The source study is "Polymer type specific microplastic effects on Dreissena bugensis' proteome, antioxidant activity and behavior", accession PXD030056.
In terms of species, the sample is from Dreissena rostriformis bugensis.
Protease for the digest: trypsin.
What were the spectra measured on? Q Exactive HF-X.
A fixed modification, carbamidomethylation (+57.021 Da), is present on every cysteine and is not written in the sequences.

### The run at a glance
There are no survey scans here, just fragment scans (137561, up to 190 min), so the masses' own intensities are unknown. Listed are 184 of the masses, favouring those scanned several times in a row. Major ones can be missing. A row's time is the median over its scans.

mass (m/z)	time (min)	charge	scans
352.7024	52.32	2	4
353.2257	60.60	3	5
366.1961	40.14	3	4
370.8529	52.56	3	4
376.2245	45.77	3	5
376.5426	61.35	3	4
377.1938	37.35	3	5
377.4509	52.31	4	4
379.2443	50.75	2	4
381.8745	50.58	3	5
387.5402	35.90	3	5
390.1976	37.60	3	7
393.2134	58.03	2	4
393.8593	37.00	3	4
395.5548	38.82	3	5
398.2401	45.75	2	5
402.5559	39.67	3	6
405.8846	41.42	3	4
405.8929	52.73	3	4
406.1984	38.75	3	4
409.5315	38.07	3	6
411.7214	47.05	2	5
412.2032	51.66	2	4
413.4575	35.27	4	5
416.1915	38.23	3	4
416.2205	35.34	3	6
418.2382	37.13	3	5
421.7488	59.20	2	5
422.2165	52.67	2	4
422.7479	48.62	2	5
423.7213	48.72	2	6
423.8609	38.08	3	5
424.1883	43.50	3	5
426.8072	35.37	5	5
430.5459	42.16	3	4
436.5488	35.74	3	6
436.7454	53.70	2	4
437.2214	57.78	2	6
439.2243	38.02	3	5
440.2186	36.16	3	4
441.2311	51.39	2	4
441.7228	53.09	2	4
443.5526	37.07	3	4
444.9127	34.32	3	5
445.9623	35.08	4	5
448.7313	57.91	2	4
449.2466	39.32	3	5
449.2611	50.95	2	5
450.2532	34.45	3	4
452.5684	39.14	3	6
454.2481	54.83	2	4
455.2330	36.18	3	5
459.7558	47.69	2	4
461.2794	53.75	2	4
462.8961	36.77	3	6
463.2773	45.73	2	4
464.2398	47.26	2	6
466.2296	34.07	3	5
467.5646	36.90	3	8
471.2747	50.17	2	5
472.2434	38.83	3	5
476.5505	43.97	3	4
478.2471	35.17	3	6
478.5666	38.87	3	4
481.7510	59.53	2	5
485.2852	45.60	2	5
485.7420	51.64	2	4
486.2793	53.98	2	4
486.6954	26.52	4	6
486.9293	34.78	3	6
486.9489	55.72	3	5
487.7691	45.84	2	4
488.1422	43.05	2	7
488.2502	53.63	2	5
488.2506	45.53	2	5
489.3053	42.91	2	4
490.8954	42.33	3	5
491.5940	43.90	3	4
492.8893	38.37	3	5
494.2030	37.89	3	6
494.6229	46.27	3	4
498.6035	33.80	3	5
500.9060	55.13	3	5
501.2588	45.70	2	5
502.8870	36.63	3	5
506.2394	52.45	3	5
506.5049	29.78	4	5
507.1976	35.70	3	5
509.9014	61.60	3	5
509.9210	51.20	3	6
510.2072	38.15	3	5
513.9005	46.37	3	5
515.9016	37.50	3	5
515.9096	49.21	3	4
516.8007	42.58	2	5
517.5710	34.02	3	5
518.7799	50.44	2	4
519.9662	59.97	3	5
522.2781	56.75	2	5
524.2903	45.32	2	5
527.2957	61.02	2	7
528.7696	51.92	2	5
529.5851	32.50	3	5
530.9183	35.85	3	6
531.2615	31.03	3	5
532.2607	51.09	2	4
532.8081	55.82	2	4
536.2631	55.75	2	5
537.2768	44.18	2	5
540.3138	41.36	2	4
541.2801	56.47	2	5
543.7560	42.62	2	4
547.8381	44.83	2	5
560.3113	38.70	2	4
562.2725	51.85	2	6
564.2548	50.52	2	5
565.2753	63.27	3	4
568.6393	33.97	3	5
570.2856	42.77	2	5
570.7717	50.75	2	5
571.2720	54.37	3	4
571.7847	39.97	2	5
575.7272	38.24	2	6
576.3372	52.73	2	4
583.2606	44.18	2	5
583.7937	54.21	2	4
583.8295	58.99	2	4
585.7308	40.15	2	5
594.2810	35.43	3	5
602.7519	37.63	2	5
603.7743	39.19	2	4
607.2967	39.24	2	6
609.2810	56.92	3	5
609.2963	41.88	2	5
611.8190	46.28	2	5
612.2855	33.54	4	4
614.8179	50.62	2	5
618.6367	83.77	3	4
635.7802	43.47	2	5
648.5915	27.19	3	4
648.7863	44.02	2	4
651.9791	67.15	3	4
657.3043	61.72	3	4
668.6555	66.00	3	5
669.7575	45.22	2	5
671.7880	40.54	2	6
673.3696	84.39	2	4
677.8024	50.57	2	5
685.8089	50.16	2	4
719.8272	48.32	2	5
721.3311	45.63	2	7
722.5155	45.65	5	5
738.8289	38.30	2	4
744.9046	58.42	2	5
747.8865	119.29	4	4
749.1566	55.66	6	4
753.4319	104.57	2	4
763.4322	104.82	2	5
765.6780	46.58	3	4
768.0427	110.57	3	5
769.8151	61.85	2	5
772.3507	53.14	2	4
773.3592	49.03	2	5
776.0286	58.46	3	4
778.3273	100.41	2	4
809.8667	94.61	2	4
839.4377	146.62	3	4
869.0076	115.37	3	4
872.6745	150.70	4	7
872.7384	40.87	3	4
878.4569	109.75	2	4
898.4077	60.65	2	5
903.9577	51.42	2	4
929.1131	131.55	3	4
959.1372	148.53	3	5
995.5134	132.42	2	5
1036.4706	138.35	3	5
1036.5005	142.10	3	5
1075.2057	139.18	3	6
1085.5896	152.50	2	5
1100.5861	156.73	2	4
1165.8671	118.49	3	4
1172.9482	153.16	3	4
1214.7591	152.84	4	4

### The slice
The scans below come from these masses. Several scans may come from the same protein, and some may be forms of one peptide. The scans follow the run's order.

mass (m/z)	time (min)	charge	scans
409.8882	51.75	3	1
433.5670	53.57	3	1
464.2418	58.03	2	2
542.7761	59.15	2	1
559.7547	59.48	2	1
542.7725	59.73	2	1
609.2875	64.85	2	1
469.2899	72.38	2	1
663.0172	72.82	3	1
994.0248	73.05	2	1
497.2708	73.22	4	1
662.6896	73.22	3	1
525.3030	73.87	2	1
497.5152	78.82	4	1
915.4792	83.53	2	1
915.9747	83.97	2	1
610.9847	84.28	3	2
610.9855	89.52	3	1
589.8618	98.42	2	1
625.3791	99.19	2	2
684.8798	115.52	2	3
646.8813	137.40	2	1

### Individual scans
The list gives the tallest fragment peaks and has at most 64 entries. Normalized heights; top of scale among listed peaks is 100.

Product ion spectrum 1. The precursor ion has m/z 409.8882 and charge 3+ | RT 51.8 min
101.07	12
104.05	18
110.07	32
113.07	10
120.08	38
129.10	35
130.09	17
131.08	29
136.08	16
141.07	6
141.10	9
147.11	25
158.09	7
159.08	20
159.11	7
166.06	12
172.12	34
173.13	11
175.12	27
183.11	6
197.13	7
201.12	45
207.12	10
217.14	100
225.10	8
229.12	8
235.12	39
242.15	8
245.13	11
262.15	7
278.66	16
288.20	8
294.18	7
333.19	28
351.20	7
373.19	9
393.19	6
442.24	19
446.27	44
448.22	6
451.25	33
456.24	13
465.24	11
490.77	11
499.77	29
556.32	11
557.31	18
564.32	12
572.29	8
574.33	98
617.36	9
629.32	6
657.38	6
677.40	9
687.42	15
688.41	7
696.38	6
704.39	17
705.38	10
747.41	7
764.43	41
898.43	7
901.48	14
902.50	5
Suggested sequence: ASAPHSIVNGFK - confident
Source protein: Large ribosomal subunit protein uL10 (DPMN_073037, A0A9D4HDA6, Dreissena polymorpha)
Assigned peaks: y1 at 147.11 | y2 at 294.18 | y3 at 351.20 | y4 at 465.24 | y5 at 564.32 | y6 at 677.40 | y7 at 764.43 | y8 at 901.48 | y8^2 at 451.25 | y9^2 at 499.77 | b2 at 159.08 | y1-H2O at 129.10 | y1-NH3 at 130.09 | y4-NH3 at 448.22 | y7-NH3 at 747.41 | y8-H2O^2 at 442.24 | y9-H2O^2 at 490.77 | b2-H2O at 141.07 | a2 at 131.08 | SAPH internal at 393.19 | imm(H) at 110.07 | imm(F) at 120.08

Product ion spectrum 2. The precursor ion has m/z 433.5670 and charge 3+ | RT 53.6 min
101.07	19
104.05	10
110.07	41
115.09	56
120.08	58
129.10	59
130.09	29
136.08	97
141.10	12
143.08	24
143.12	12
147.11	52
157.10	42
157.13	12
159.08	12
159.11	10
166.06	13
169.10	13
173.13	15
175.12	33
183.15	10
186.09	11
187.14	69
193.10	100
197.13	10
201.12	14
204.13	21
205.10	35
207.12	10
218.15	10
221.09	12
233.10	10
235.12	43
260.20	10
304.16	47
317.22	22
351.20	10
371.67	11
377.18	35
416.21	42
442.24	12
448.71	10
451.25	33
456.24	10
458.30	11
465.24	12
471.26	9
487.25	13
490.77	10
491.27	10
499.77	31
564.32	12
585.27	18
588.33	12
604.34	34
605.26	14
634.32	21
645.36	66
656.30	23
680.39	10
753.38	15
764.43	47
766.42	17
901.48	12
Compared with scan 1, this peptide measures about 71.04 Da heavier. Shared peaks include scan 1's y1, y3, y4, y5, y7, y8, y8^2 and y9^2.
Suggested sequence: AASAPHSIVNGFK - confident
Source protein: Large ribosomal subunit protein uL10 (DPMN_073037, A0A9D4HDA6, Dreissena polymorpha)
Assigned peaks: y1 at 147.11 | y3 at 351.20 | y4 at 465.24 | y5 at 564.32 | y7 at 764.43 | y8 at 901.48 | y8^2 at 451.25 | y9^2 at 499.77 | b2 at 143.08 | y1-H2O at 129.10 | y1-NH3 at 130.09 | y8-H2O^2 at 442.24 | y9-H2O^2 at 490.77 | a2 at 115.09 | imm(H) at 110.07 | imm(F) at 120.08 | y9-H2O^2 M+1 at 491.27

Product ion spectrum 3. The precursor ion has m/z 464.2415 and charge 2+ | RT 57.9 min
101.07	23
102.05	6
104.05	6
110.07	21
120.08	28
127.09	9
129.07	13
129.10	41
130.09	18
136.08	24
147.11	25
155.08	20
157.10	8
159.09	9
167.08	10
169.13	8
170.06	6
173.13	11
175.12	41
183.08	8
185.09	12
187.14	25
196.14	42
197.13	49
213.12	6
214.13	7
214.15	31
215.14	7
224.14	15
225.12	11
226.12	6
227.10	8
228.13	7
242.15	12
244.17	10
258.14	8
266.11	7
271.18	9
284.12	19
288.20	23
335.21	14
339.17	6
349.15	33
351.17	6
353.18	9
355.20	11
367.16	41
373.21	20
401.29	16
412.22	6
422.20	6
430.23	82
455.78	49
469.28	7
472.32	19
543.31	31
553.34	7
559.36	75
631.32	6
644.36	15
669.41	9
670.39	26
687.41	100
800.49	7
Suggested sequence: [Gln->pyro-Glu]-QATTLGPEK - confident
Source protein: Large ribosomal subunit protein uL10 (DPMN_073037, A0A9D4HDA6, Dreissena polymorpha)
Assigned peaks: y1 at 147.11 | y3 at 373.21 | y4 at 430.23 | y5 at 543.31 | y6 at 644.36 | b2 at 183.08 | b3 at 284.12 | y1-H2O at 129.10 | y1-NH3 at 130.09 | y2-H2O at 258.14 | y3-H2O at 355.20 | y4-H2O at 412.22 | b3-H2O at 266.11 | b4-H2O at 367.16 | a2 at 155.08 | imm(Q) at 101.07 | imm(E) at 102.05
Probably mixed in: QIQSAILR (2+, m/z 464.78): y1 at 175.12 | b2 at 242.15 | y2 at 288.20 | y3 at 401.29 | y4 at 472.32 | y5 at 559.36 | y6 at 687.41 | y7 at 800.49

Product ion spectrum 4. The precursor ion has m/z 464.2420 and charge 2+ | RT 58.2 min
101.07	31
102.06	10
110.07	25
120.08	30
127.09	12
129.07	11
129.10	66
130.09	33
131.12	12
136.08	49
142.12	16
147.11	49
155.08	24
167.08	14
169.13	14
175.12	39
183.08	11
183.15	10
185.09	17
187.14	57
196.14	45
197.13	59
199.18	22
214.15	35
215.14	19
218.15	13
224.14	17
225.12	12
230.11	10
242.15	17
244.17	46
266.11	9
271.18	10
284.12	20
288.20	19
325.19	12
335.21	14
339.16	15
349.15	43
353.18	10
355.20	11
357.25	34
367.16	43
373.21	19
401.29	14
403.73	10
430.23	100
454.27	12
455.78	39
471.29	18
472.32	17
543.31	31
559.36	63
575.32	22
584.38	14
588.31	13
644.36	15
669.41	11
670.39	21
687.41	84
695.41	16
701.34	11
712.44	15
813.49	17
Same precursor as scan 3 and at about the same time. The peaks in common include that scan's b2, b3, y1, y3, y4, y5 and y6.
Suggested sequence: [Gln->pyro-Glu]-QATTLGPEK - confident
Source protein: Large ribosomal subunit protein uL10 (DPMN_073037, A0A9D4HDA6, Dreissena polymorpha)
Assigned peaks: y1 at 147.11 | y3 at 373.21 | y4 at 430.23 | y5 at 543.31 | y6 at 644.36 | b2 at 183.08 | b3 at 284.12 | y1-H2O at 129.10 | y1-NH3 at 130.09 | y3-H2O at 355.20 | b3-H2O at 266.11 | b4-H2O at 367.16 | a2 at 155.08 | imm(Q) at 101.07 | imm(E) at 102.06
Probably mixed in: QIQSAILR (2+, m/z 464.78): y1 at 175.12 | b2 at 242.15 | y2 at 288.20 | y3 at 401.29 | y4 at 472.32 | y5 at 559.36 | y6 at 687.41

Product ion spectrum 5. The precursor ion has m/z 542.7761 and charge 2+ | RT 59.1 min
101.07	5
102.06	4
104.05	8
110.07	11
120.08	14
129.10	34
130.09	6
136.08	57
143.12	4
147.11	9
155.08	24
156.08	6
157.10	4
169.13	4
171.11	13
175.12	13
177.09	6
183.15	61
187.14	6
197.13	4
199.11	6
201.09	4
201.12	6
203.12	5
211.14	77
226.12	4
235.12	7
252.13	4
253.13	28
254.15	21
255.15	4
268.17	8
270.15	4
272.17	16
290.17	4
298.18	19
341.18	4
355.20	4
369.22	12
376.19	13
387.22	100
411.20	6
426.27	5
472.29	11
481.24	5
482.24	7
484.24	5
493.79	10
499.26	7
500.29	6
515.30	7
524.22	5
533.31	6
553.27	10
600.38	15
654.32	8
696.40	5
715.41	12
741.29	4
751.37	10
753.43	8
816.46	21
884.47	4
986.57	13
Suggested sequence: IGYPTAASAPH - confident
Source protein: Large ribosomal subunit protein uL10 (DPMN_073037, A0A9D4HDA6, Dreissena polymorpha)
Assigned peaks: y1 at 156.08 | y2 at 253.13 | y4 at 411.20 | y5 at 482.24 | y6 at 553.27 | y7 at 654.32 | y8 at 751.37 | y8^2 at 376.19 | b2 at 171.11 | y2-H2O at 235.12 | a2 at 143.12 | PTA-H2O internal at 252.13 | PTA internal at 270.15 | PTAA internal at 341.18 | imm(H) at 110.07 | imm(Y) at 136.08

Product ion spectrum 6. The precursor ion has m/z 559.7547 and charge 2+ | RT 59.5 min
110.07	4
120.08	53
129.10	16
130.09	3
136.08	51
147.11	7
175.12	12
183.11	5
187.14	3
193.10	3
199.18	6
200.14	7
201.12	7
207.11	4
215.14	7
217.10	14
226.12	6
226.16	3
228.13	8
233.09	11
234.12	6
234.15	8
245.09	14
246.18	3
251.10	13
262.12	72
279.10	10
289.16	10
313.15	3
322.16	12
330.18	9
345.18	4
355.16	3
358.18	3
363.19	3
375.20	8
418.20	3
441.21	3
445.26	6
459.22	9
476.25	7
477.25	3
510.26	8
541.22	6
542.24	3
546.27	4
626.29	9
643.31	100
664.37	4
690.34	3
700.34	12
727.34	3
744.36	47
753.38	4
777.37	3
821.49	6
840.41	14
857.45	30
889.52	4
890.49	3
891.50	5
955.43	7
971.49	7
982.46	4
Suggested sequence: YDSGSVFESK - probable
Source protein: Large ribosomal subunit protein uL10 (DPMN_073037, A0A9D4HDA6, Dreissena polymorpha)
Assigned peaks: y1 at 147.11 | y2 at 234.15 | y3 at 363.19 | y4 at 510.26 | y7 at 753.38 | y8 at 840.41 | y9 at 955.43 | b2 at 279.10 | y1-H2O at 129.10 | y1-NH3 at 130.09 | y3-H2O at 345.18 | a2 at 251.10 | imm(F) at 120.08 | imm(Y) at 136.08

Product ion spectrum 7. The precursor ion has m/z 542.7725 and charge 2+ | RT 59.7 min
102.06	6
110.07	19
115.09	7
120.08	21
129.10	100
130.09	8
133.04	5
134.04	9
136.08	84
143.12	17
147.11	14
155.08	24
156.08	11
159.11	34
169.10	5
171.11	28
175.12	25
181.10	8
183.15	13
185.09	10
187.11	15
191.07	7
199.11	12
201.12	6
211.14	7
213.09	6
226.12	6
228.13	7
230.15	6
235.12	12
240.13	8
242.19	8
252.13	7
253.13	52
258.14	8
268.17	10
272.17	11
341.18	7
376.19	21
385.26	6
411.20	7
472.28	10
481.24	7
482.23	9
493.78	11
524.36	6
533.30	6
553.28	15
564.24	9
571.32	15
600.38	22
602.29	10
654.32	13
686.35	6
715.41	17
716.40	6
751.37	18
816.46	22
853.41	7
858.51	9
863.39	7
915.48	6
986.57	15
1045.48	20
The same precursor as scan 5. Shared peaks include scan 5's y1, y2, y4, y5, y6, y7, y8 and y8^2.
Suggested sequence: IGYPTAASAPH - confident
Source protein: Large ribosomal subunit protein uL10 (DPMN_073037, A0A9D4HDA6, Dreissena polymorpha)
Assigned peaks: y1 at 156.08 | y2 at 253.13 | y4 at 411.20 | y5 at 482.23 | y6 at 553.28 | y7 at 654.32 | y8 at 751.37 | y8^2 at 376.19 | b2 at 171.11 | y2-H2O at 235.12 | a2 at 143.12 | PTAA internal at 341.18 | imm(H) at 110.07 | imm(Y) at 136.08

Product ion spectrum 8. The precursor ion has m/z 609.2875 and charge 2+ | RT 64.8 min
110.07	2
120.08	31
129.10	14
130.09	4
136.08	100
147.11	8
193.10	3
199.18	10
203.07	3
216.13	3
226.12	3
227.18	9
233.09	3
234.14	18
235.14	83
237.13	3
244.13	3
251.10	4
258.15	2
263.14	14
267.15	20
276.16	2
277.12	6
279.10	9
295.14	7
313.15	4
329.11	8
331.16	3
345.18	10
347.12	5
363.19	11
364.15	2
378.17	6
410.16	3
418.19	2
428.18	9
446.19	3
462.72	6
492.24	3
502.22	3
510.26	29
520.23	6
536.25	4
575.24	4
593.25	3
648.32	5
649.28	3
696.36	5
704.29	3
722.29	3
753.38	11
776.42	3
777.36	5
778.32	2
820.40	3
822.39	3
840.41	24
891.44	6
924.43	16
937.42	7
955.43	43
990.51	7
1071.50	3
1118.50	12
Relative to scan 6, the neutral mass is about 99.07 Da heavier. Recurring here: scan 6's y1, y2, y3, y4, y7, y8 and y9. Shifted by that mass: scan 6's b2 to 378.17 (b3 here).
Suggested sequence: VYDSGSVFESK - confident
Source protein: Large ribosomal subunit protein uL10 (DPMN_073037, A0A9D4HDA6, Dreissena polymorpha)
Assigned peaks: y1 at 147.11 | y2 at 234.14 | y3 at 363.19 | y4 at 510.26 | y6 at 696.36 | y7 at 753.38 | y8 at 840.41 | y9 at 955.43 | y10 at 1118.50 | b2 at 263.14 | b3 at 378.17 | y1-H2O at 129.10 | y1-NH3 at 130.09 | y2-H2O at 216.13 | y3-H2O at 345.18 | y4-H2O at 492.24 | y8-H2O at 822.39 | y9-H2O at 937.42 | a2 at 235.14 | DS internal at 203.07 | GSV-H2O internal at 226.12 | GSV internal at 244.13 | YD-CO internal at 251.10 | FE internal at 277.12 | YD internal at 279.10 | SGSV internal at 331.16 | DSGS internal at 347.12 | FES internal at 364.15 | imm(F) at 120.08 | imm(Y) at 136.08

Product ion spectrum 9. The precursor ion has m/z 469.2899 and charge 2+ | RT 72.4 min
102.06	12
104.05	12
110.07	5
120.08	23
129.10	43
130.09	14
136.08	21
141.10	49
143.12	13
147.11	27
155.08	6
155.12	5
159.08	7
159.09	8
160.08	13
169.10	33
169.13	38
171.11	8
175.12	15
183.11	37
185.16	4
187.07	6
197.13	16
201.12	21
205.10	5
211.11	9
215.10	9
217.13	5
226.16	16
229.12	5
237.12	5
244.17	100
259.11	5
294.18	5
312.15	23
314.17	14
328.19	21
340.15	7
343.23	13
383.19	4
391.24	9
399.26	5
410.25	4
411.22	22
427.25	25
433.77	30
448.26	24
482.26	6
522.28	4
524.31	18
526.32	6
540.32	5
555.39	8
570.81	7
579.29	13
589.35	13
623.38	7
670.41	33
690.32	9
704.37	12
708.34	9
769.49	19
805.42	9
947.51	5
Suggested sequence: APVDVIVPK - confident
Source protein: Large ribosomal subunit protein uL10 (DPMN_073037, A0A9D4HDA6, Dreissena polymorpha)
Assigned peaks: y1 at 147.11 | y2 at 244.17 | y3 at 343.23 | y5 at 555.39 | y6 at 670.41 | y7 at 769.49 | y8^2 at 433.77 | b2 at 169.10 | b4 at 383.19 | b5 at 482.26 | y1-H2O at 129.10 | y1-NH3 at 130.09 | y2-H2O at 226.16 | a2 at 141.10 | PVD internal at 312.15 | VDV internal at 314.17 | DVI internal at 328.19 | PVDV internal at 411.22 | VDVI internal at 427.25 | PVDVI internal at 524.31 | PVDVIV internal at 623.38

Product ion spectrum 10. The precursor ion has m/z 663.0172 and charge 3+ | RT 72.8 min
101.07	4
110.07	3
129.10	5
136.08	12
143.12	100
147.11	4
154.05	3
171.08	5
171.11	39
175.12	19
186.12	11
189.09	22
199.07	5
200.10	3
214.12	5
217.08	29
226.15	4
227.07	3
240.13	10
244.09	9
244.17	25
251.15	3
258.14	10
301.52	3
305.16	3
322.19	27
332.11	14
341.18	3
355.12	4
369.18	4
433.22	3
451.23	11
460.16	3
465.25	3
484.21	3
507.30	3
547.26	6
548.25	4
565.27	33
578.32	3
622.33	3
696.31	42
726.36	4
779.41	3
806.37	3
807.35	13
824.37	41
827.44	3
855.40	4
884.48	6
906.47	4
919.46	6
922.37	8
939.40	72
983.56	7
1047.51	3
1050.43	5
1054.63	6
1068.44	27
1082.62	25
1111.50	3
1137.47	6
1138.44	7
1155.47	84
Suggested sequence: IGYPTAASAPHSIVN[Deamidated]GFKR - unlikely
Source protein: Large ribosomal subunit protein uL10 (DPMN_073037, A0A9D4HDA6, Dreissena polymorpha), if the peptide is right
Assigned peaks: y1 at 175.12 | y4 at 507.30 | y5 at 622.33 | y10^2 at 578.32 | y16^2 at 827.44 | b2 at 171.11 | a2 at 143.12 | PTAA internal at 341.18 | imm(H) at 110.07 | imm(Y) at 136.08

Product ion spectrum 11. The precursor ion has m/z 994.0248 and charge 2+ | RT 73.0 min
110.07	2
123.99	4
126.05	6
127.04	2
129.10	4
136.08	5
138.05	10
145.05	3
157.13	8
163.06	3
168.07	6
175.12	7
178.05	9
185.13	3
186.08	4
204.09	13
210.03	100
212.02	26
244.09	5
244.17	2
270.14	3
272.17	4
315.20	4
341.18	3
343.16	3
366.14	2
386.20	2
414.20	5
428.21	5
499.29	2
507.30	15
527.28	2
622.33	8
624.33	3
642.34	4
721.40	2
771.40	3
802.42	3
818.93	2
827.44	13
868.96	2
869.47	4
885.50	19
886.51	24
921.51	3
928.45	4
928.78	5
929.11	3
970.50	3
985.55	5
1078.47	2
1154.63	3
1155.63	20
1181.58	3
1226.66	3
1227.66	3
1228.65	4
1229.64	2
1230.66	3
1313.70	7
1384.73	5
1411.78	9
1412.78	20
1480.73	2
Against scan 5, this peptide measures about 902.50 Da heavier. Shifted by that mass, divided by the ion's charge: scan 5's y2 to 1155.63 (y10 here), y4 to 1313.70 (y12 here), y5 to 1384.73 (y13 here), y8^2 to 827.44 (y16^2 here).
Suggested sequence: IGYPTAASAPHSIVN[Deamidated]GFKR - confident
Source protein: Large ribosomal subunit protein uL10 (DPMN_073037, A0A9D4HDA6, Dreissena polymorpha)
Assigned peaks: y1 at 175.12 | y4 at 507.30 | y5 at 622.33 | y6 at 721.40 | y8 at 921.51 | y10 at 1155.63 | y11 at 1226.66 | y12 at 1313.70 | y13 at 1384.73 | y16^2 at 827.44 | b15 at 1480.73 | y16-NH3^2 at 818.93 | PTA internal at 270.14 | PTAA internal at 341.18 | PTAAS internal at 428.21 | imm(H) at 110.07 | imm(Y) at 136.08 | y11 M+1 at 1227.66 | y11 M+2 at 1228.65

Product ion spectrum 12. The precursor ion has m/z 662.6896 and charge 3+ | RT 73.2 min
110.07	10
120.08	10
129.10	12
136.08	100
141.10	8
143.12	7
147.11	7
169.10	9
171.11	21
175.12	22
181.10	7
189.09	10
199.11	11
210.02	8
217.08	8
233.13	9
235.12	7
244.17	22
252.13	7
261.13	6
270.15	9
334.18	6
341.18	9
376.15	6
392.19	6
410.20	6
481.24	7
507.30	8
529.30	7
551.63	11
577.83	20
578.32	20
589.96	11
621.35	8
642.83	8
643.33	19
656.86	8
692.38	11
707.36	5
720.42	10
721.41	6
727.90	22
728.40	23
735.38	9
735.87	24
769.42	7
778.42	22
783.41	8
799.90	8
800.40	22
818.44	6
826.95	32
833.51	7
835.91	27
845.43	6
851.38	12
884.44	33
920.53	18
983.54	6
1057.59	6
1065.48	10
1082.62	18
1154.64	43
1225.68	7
Compared with scan 11, the neutral mass is about 0.99 Da lighter. Recurring here: scan 11's y1 and y4. Shifted by that mass: scan 11's y5 to 621.35, y6 to 720.42, y8 to 920.53, y10 to 1154.64, y11 to 1225.68.
Suggested sequence: IGYPTAASAPHSIVNGFKR - confident
Source protein: Large ribosomal subunit protein uL10 (DPMN_073037, A0A9D4HDA6, Dreissena polymorpha)
Assigned peaks: y1 at 175.12 | y4 at 507.30 | y5 at 621.35 | y6 at 720.42 | y7 at 833.51 | y8 at 920.53 | y9 at 1057.59 | y9^2 at 529.30 | y10 at 1154.64 | y10^2 at 577.83 | y11 at 1225.68 | y12^2 at 656.86 | y13^2 at 692.38 | y14^2 at 727.90 | y15^2 at 778.42 | y16^2 at 826.95 | y16^3 at 551.63 | b2 at 171.11 | b3 at 334.18 | y15-H2O^2 at 769.42 | a2 at 143.12 | AP-CO internal at 141.10 | AP internal at 169.10 | PT-H2O internal at 181.10 | PT internal at 199.11 | PH internal at 235.12 | PTA-H2O internal at 252.13 | PTA internal at 270.15 | PTAA internal at 341.18 | imm(H) at 110.07 | imm(F) at 120.08 | imm(Y) at 136.08 | y10^2 M+1 at 578.32 | y14^2 M+1 at 728.40

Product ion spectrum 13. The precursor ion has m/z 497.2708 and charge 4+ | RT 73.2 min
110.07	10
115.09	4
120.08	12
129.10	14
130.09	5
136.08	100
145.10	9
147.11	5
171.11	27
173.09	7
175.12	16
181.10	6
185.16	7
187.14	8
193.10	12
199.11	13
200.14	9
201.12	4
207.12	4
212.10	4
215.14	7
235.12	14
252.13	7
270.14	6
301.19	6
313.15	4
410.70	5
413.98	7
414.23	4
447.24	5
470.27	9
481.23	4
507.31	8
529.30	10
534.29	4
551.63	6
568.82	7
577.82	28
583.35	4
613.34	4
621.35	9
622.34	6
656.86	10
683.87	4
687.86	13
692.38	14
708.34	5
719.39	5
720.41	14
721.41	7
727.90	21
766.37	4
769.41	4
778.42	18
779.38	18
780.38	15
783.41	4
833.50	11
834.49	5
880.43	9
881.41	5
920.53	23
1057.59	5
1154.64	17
Same neutral mass as scan 12, at another charge and at about the same time. The peaks in common include scan 12's y9^2, y10, y10^2, y12^2, y13^2, y14^2, y15^2 and y16^3.
Suggested sequence: IGYPTAASAPHSIVNGFKR - confident
Source protein: Large ribosomal subunit protein uL10 (DPMN_073037, A0A9D4HDA6, Dreissena polymorpha)
Assigned peaks: y1 at 175.12 | y4 at 507.31 | y5 at 621.35 | y6 at 720.41 | y7 at 833.50 | y8 at 920.53 | y9 at 1057.59 | y9^2 at 529.30 | y10 at 1154.64 | y10^2 at 577.82 | y11^2 at 613.34 | y12^2 at 656.86 | y13^2 at 692.38 | y14^2 at 727.90 | y15^2 at 778.42 | y16^3 at 551.63 | y16^4 at 413.98 | b2 at 171.11 | y10-H2O^2 at 568.82 | y13-NH3^2 at 683.87 | y14-NH3^2 at 719.39 | y15-H2O^2 at 769.41 | TA-CO internal at 145.10 | TA internal at 173.09 | PT-H2O internal at 181.10 | PT internal at 199.11 | SI internal at 201.12 | PH-CO internal at 207.12 | PH internal at 235.12 | PTA-H2O internal at 252.13 | PTA internal at 270.14 | NGFK internal at 447.24 | imm(H) at 110.07 | imm(F) at 120.08 | imm(Y) at 136.08 | y16^4 M+1 at 414.23

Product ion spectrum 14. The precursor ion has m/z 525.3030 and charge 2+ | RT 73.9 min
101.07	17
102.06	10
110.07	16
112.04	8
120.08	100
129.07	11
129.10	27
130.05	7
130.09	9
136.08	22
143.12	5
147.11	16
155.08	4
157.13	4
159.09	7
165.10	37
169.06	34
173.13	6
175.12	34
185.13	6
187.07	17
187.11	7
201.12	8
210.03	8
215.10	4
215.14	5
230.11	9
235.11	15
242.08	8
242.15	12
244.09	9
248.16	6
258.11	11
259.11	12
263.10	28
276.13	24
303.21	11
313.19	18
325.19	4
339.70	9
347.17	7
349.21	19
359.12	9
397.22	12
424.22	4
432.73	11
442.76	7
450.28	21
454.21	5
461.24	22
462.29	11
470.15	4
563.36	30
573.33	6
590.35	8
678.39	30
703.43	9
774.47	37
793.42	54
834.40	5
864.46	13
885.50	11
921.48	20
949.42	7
Suggested sequence: FQALQITTK - confident
Source protein: Large ribosomal subunit protein uL10 (DPMN_073037, A0A9D4HDA6, Dreissena polymorpha)
Assigned peaks: y1 at 147.11 | y2 at 248.16 | y3 at 349.21 | y4 at 462.29 | y5 at 590.35 | y6 at 703.43 | y7 at 774.47 | b2 at 276.13 | b3 at 347.17 | y1-H2O at 129.10 | y1-NH3 at 130.09 | y5-NH3 at 573.33 | y8-H2O^2 at 442.76 | b2-NH3 at 259.11 | QAL internal at 313.19 | imm(Q) at 101.07 | imm(F) at 120.08

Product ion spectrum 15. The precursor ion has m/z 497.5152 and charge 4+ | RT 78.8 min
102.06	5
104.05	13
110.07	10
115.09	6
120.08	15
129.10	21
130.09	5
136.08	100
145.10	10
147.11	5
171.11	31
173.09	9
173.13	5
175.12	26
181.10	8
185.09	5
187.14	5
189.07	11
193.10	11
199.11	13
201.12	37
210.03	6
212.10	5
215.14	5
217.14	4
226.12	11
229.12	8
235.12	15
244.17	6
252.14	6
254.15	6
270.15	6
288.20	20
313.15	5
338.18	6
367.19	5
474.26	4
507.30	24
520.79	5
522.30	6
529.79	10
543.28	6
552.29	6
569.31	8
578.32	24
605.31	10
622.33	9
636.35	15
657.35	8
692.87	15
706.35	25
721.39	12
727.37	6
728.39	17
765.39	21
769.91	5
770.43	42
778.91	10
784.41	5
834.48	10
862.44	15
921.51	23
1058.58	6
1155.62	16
Same neutral mass as scan 11, at another charge, but 6 min later. Shared peaks include scan 11's y1, y4, y5, y6, y8 and y10.
Suggested sequence: IGYPTAASAPHSIVN[Deamidated]GFKR - confident
Source protein: Large ribosomal subunit protein uL10 (DPMN_073037, A0A9D4HDA6, Dreissena polymorpha)
Assigned peaks: y1 at 175.12 | y4 at 507.30 | y4^2 at 254.15 | y5 at 622.33 | y6 at 721.39 | y7 at 834.48 | y8 at 921.51 | y9 at 1058.58 | y9^2 at 529.79 | y10 at 1155.62 | y10^2 at 578.32 | y12^2 at 657.35 | y13^2 at 692.87 | y14^2 at 728.39 | y15^2 at 778.91 | b2 at 171.11 | y5-NH3 at 605.31 | y9-H2O^2 at 520.79 | y10-H2O^2 at 569.31 | y15-H2O^2 at 769.91 | TA-CO internal at 145.10 | TA internal at 173.09 | SI-CO internal at 173.13 | PT-H2O internal at 181.10 | PT internal at 199.11 | SI internal at 201.12 | PH internal at 235.12 | PTA-H2O internal at 252.14 | PTA internal at 270.15 | HSI internal at 338.18 | imm(H) at 110.07 | imm(F) at 120.08 | imm(Y) at 136.08

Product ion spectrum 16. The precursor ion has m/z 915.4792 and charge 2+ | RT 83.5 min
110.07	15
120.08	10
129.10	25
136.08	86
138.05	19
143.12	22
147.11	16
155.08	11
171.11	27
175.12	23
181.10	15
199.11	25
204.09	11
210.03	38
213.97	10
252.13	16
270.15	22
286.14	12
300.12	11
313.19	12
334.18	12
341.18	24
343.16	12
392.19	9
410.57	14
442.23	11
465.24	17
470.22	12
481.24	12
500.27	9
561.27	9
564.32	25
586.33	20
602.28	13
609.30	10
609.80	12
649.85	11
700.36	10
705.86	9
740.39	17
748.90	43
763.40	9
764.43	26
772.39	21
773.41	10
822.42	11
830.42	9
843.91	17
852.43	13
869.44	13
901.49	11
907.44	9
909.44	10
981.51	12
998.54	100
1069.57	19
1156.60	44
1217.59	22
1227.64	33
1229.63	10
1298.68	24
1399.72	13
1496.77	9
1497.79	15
Compared with scan 12, this peptide measures about 156.10 Da lighter. Shared peaks include that scan's b2 and b3. Shifted by that mass: that scan's y5 to 465.24 (y4 here), y6 to 564.32 (y5 here), y8 to 764.43 (y7 here), y9 to 901.49 (y8 here), y10 to 998.54 (y9 here).
Suggested sequence: IGYPTAASAPHSIVNGFK - confident
Source protein: Large ribosomal subunit protein uL10 (DPMN_073037, A0A9D4HDA6, Dreissena polymorpha)
Assigned peaks: y1 at 147.11 | y4 at 465.24 | y5 at 564.32 | y7 at 764.43 | y8 at 901.49 | y9 at 998.54 | y10 at 1069.57 | y11 at 1156.60 | y12 at 1227.64 | y13 at 1298.68 | y13^2 at 649.85 | y14 at 1399.72 | y14^2 at 700.36 | y15 at 1496.77 | y15^2 at 748.90 | y16^2 at 830.42 | b2 at 171.11 | b3 at 334.18 | b15^2 at 740.39 | y1-H2O at 129.10 | y9-NH3 at 981.51 | a2 at 143.12 | PT-H2O internal at 181.10 | PT internal at 199.11 | PTA-H2O internal at 252.13 | PTA internal at 270.15 | PTAA internal at 341.18 | imm(H) at 110.07 | imm(F) at 120.08 | imm(Y) at 136.08

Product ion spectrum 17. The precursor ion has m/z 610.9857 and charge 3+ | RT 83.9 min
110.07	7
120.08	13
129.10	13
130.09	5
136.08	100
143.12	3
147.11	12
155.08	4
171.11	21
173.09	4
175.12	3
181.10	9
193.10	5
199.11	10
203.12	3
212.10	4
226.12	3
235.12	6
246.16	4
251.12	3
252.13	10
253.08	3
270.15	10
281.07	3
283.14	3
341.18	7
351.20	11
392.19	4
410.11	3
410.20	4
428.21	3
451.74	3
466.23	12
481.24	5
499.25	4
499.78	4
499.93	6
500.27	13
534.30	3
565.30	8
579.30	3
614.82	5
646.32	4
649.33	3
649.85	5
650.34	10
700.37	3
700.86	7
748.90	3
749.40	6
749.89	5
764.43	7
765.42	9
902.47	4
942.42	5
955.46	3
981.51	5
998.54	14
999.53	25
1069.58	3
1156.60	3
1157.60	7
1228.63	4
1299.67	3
Relative to scan 16, the neutral mass is about 0.99 Da heavier. Shared peaks include that scan's b2 and y1. Moved by the same mass: scan 16's y4 to 466.23, y5 to 565.30, y7 to 765.42, y8 to 902.47, y9 to 999.53.
Suggested sequence: IGYPTAASAPHSIVN[Deamidated]GFK - confident
Source protein: Large ribosomal subunit protein uL10 (DPMN_073037, A0A9D4HDA6, Dreissena polymorpha)
Assigned peaks: y1 at 147.11 | y3 at 351.20 | y4 at 466.23 | y5 at 565.30 | y7 at 765.42 | y8 at 902.47 | y8^2 at 451.74 | y9 at 999.53 | y9^2 at 500.27 | y11 at 1157.60 | y11^2 at 579.30 | y12 at 1228.63 | y12^2 at 614.82 | y13 at 1299.67 | y13^2 at 650.34 | y14^2 at 700.86 | y15^2 at 749.40 | y15^3 at 499.93 | b2 at 171.11 | y1-H2O at 129.10 | y1-NH3 at 130.09 | y9-H2O at 981.51 | a2 at 143.12 | TA-H2O internal at 155.08 | TA internal at 173.09 | PT-H2O internal at 181.10 | PT internal at 199.11 | PH internal at 235.12 | PTA-H2O internal at 252.13 | PTA internal at 270.15 | PTAA internal at 341.18 | PTAAS internal at 428.21 | PTAASA internal at 499.25 | PHSIV internal at 534.30 | PHSIVN[Deamidated] internal at 649.33 | imm(H) at 110.07 | imm(F) at 120.08 | imm(Y) at 136.08

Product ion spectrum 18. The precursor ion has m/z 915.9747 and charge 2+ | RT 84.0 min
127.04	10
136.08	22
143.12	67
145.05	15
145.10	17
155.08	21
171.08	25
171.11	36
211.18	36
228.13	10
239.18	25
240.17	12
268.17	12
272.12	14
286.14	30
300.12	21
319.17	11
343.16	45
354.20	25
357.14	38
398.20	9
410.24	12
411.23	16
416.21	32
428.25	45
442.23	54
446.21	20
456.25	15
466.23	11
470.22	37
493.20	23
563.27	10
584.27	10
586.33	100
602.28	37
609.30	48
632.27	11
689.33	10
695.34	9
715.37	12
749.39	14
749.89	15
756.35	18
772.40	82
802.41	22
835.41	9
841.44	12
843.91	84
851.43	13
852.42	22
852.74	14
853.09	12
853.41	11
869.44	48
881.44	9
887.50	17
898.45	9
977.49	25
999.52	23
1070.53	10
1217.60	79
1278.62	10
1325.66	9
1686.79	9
The same neutral mass and time as scan 17, whose b2, y4, y9 and y15^2 are here too. So this is probably the same peptide, although on its own this scan gives no match.
Suggested sequence: no peptide assigned

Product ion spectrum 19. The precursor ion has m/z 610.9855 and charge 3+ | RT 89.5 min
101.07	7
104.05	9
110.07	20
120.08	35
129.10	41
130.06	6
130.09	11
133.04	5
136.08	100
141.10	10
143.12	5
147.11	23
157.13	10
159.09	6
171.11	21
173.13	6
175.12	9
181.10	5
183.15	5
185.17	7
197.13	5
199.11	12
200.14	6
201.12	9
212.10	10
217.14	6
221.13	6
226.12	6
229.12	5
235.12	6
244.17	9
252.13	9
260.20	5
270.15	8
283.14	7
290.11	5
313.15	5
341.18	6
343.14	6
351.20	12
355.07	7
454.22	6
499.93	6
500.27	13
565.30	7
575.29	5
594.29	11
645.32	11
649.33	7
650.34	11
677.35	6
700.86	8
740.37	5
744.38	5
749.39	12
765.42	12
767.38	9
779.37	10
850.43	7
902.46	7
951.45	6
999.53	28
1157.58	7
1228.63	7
The same precursor as scan 17, but 6 min later. The peaks in common include scan 17's y9, y9^2, y11, y12, y13^2, y14^2, y15^2 and y15^3.
Suggested sequence: IGYPTAASAPHSIVN[Deamidated]GFK - confident
Source protein: Large ribosomal subunit protein uL10 (DPMN_073037, A0A9D4HDA6, Dreissena polymorpha)
Assigned peaks: y1 at 147.11 | y3 at 351.20 | y5 at 565.30 | y7 at 765.42 | y9 at 999.53 | y9^2 at 500.27 | y11 at 1157.58 | y12 at 1228.63 | y13^2 at 650.34 | y14^2 at 700.86 | y15^2 at 749.39 | y15^3 at 499.93 | b2 at 171.11 | y1-H2O at 129.10 | y1-NH3 at 130.09 | y17-H2O^2 at 850.43 | a2 at 143.12 | SI-CO internal at 173.13 | PT-H2O internal at 181.10 | PT internal at 199.11 | SI internal at 201.12 | PH internal at 235.12 | PTA-H2O internal at 252.13 | PTA internal at 270.15 | PTAA internal at 341.18 | PHSIVN[Deamidated] internal at 649.33 | imm(H) at 110.07 | imm(F) at 120.08 | imm(Y) at 136.08

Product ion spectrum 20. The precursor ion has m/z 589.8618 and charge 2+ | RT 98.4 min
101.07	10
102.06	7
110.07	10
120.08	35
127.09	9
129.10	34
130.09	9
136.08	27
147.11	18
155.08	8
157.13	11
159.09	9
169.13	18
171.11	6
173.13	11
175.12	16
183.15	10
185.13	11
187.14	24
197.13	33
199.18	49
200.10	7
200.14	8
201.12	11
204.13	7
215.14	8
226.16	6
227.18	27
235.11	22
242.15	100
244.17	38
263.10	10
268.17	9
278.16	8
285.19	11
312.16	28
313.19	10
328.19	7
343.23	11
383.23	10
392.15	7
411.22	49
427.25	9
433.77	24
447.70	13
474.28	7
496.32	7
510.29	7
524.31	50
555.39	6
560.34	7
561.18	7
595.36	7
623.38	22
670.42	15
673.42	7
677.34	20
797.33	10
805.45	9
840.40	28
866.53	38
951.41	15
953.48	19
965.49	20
Relative to scan 9, this peptide measures about 241.14 Da heavier. Shared peaks include that scan's y1, y2, y3, y5, y6 and y8^2.
Suggested sequence: GAIAPVDVIVPK - confident
Source protein: Large ribosomal subunit protein uL10 (DPMN_073037, A0A9D4HDA6, Dreissena polymorpha)
Assigned peaks: y1 at 147.11 | y2 at 244.17 | y3 at 343.23 | y5 at 555.39 | y6 at 670.42 | y8 at 866.53 | y8^2 at 433.77 | b3 at 242.15 | b4 at 313.19 | y1-H2O at 129.10 | y1-NH3 at 130.09 | y2-H2O at 226.16 | a2 at 101.07 | a4 at 285.19 | APV internal at 268.17 | PVD internal at 312.16 | DVI internal at 328.19 | PVDV internal at 411.22 | VDVI internal at 427.25 | PVDVI internal at 524.31 | PVDVIV internal at 623.38

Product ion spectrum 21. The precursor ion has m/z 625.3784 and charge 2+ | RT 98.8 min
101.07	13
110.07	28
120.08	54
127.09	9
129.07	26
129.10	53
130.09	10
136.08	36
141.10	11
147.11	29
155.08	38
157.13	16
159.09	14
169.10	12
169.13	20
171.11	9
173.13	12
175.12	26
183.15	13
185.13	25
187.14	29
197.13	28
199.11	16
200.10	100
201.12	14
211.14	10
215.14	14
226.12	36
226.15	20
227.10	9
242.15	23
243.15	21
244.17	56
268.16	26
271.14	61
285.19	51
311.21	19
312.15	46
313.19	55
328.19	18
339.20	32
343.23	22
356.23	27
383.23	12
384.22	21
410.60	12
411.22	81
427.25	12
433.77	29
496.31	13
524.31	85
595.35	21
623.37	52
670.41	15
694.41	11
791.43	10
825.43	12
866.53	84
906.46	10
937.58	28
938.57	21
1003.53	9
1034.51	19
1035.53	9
Against scan 20, this peptide measures about 71.03 Da heavier. Recurring here: that scan's y1, y2, y3, y6, y8 and y8^2. Moved by the same mass: that scan's b3 to 313.19 (b4 here), b4 to 384.22 (b5 here).
Suggested sequence: AGAIAPVDVIVPK - confident
Source protein: Large ribosomal subunit protein uL10 (DPMN_073037, A0A9D4HDA6, Dreissena polymorpha)
Assigned peaks: y1 at 147.11 | y2 at 244.17 | y3 at 343.23 | y6 at 670.41 | y8 at 866.53 | y8^2 at 433.77 | y9 at 937.58 | b2 at 129.07 | b3 at 200.10 | b4 at 313.19 | b5 at 384.22 | y1-H2O at 129.10 | y1-NH3 at 130.09 | y2-H2O at 226.15 | a2 at 101.07 | a4 at 285.19 | a5 at 356.23 | GAI internal at 242.15 | APV internal at 268.16 | PVD internal at 312.15 | DVI internal at 328.19 | PVDV internal at 411.22 | VDVI internal at 427.25 | PVDVI internal at 524.31 | PVDVIV internal at 623.37

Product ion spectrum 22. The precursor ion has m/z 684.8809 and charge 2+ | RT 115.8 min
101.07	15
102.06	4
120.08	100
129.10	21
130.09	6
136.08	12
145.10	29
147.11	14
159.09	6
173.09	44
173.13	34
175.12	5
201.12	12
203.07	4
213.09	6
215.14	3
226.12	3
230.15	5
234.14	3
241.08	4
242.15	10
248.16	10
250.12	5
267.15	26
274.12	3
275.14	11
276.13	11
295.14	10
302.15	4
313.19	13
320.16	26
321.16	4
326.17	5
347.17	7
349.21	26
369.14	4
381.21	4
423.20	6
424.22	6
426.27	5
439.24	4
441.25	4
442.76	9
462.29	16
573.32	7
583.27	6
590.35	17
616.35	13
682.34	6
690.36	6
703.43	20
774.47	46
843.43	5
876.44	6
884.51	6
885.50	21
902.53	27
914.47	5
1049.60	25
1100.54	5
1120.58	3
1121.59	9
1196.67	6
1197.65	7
Compared with scan 14, this peptide measures about 319.16 Da heavier. The peaks in common include that scan's y1, y2, y3, y4, y5, y6 and y7.
Suggested sequence: TAFFQALQITTK - confident
Source protein: Large ribosomal subunit protein uL10 (DPMN_073037, A0A9D4HDA6, Dreissena polymorpha)
Assigned peaks: y1 at 147.11 | y2 at 248.16 | y3 at 349.21 | y4 at 462.29 | y5 at 590.35 | y6 at 703.43 | y7 at 774.47 | y8 at 902.53 | y9 at 1049.60 | y10 at 1196.67 | b2 at 173.09 | b3 at 320.16 | b10 at 1121.59 | y1-H2O at 129.10 | y1-NH3 at 130.09 | y2-H2O at 230.15 | y5-NH3 at 573.32 | y8-NH3 at 885.50 | y8-H2O^2 at 442.76 | b3-H2O at 302.15 | a2 at 145.10 | IT internal at 215.14 | LQ internal at 242.15 | FF-CO internal at 267.15 | FQ internal at 276.13 | FF internal at 295.14 | QAL internal at 313.19 | FQA internal at 347.17 | FFQ internal at 423.20 | ALQI internal at 426.27 | QALQ internal at 441.25 | imm(Q) at 101.07 | imm(F) at 120.08

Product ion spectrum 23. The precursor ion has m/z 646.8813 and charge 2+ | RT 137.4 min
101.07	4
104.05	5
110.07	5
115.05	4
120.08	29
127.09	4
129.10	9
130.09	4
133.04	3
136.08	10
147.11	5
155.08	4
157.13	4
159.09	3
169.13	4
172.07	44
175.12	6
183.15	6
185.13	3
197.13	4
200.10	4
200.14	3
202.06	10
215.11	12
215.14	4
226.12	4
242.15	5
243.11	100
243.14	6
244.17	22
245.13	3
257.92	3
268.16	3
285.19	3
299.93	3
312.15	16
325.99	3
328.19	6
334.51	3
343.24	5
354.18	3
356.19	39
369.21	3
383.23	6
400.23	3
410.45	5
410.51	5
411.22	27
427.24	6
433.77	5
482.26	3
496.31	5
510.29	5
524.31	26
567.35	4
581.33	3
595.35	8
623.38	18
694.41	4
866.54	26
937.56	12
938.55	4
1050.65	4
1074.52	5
Compared with scan 21, the neutral mass is about 43.01 Da heavier. The peaks in common include scan 21's y1, y2, y3, y8, y8^2 and y9. Moved by the same mass: that scan's b2 to 172.07, b3 to 243.11, b4 to 356.19, b5 to 427.24.
Suggested sequence: [Carbamyl]-AGAIAPVDVIVPK - probable
Source protein: Large ribosomal subunit protein uL10 (DPMN_073037, A0A9D4HDA6, Dreissena polymorpha)
Assigned peaks: y1 at 147.11 | y2 at 244.17 | y3 at 343.24 | y8 at 866.54 | y8^2 at 433.77 | y9 at 937.56 | y10 at 1050.65 | b1 at 115.05 | b2 at 172.07 | b3 at 243.11 | b4 at 356.19 | b5 at 427.24 | y1-H2O at 129.10 | y1-NH3 at 130.09 | a3 at 215.11 | AI-CO internal at 157.13 | PV-CO internal at 169.13 | AI internal at 185.13 | PV internal at 197.13 | GAI internal at 242.15 | APV internal at 268.16 | PVD internal at 312.15 | DVI internal at 328.19 | PVDV internal at 411.22 | PVDVI internal at 524.31 | PVDVIV internal at 623.38

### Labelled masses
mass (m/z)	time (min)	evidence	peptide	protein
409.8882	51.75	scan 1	ASAPHSIVNGFK	Large ribosomal subunit protein uL10 (A0A9D4HDA6)
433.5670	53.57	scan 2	AASAPHSIVNGFK	Large ribosomal subunit protein uL10 (A0A9D4HDA6)
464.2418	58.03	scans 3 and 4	[Gln->pyro-Glu]-QATTLGPEK	Large ribosomal subunit protein uL10 (A0A9D4HDA6)
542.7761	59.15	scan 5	IGYPTAASAPH	Large ribosomal subunit protein uL10 (A0A9D4HDA6)
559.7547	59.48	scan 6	YDSGSVFESK	Large ribosomal subunit protein uL10 (A0A9D4HDA6)
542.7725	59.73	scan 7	IGYPTAASAPH	Large ribosomal subunit protein uL10 (A0A9D4HDA6)
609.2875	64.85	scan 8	VYDSGSVFESK	Large ribosomal subunit protein uL10 (A0A9D4HDA6)
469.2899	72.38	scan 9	APVDVIVPK	Large ribosomal subunit protein uL10 (A0A9D4HDA6)
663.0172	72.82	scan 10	IGYPTAASAPHSIVN[Deamidated]GFKR (only a guess)	Large ribosomal subunit protein uL10 (A0A9D4HDA6), if the peptide is right
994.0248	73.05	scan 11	IGYPTAASAPHSIVN[Deamidated]GFKR	Large ribosomal subunit protein uL10 (A0A9D4HDA6)
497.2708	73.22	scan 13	IGYPTAASAPHSIVNGFKR	Large ribosomal subunit protein uL10 (A0A9D4HDA6)
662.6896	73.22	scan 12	IGYPTAASAPHSIVNGFKR	Large ribosomal subunit protein uL10 (A0A9D4HDA6)
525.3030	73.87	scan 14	FQALQITTK	Large ribosomal subunit protein uL10 (A0A9D4HDA6)
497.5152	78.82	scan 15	IGYPTAASAPHSIVN[Deamidated]GFKR	Large ribosomal subunit protein uL10 (A0A9D4HDA6)
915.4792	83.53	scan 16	IGYPTAASAPHSIVNGFK	Large ribosomal subunit protein uL10 (A0A9D4HDA6)
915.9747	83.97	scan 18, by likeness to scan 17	IGYPTAASAPHSIVN[Deamidated]GFK	Large ribosomal subunit protein uL10 (A0A9D4HDA6)
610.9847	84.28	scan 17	IGYPTAASAPHSIVN[Deamidated]GFK	Large ribosomal subunit protein uL10 (A0A9D4HDA6)
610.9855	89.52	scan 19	IGYPTAASAPHSIVN[Deamidated]GFK	Large ribosomal subunit protein uL10 (A0A9D4HDA6)
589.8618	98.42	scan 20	GAIAPVDVIVPK	Large ribosomal subunit protein uL10 (A0A9D4HDA6)
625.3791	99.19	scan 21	AGAIAPVDVIVPK	Large ribosomal subunit protein uL10 (A0A9D4HDA6)
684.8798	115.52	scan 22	TAFFQALQITTK	Large ribosomal subunit protein uL10 (A0A9D4HDA6)
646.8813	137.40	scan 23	[Carbamyl]-AGAIAPVDVIVPK	Large ribosomal subunit protein uL10 (A0A9D4HDA6)

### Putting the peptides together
- Scans 1, 2, 3, 4, 5, 6, 7, 8, 9, 11, 12, 13, 14, 15, 16, 17, 19, 20, 21, 22 and 23: 13 peptides of Large ribosomal subunit protein uL10 (DPMN_073037, A0A9D4HDA6, Dreissena polymorpha). These scans cover residues 26-59, 105-115 and 142-160 of its 183 residues. Scan 10 may belong here too.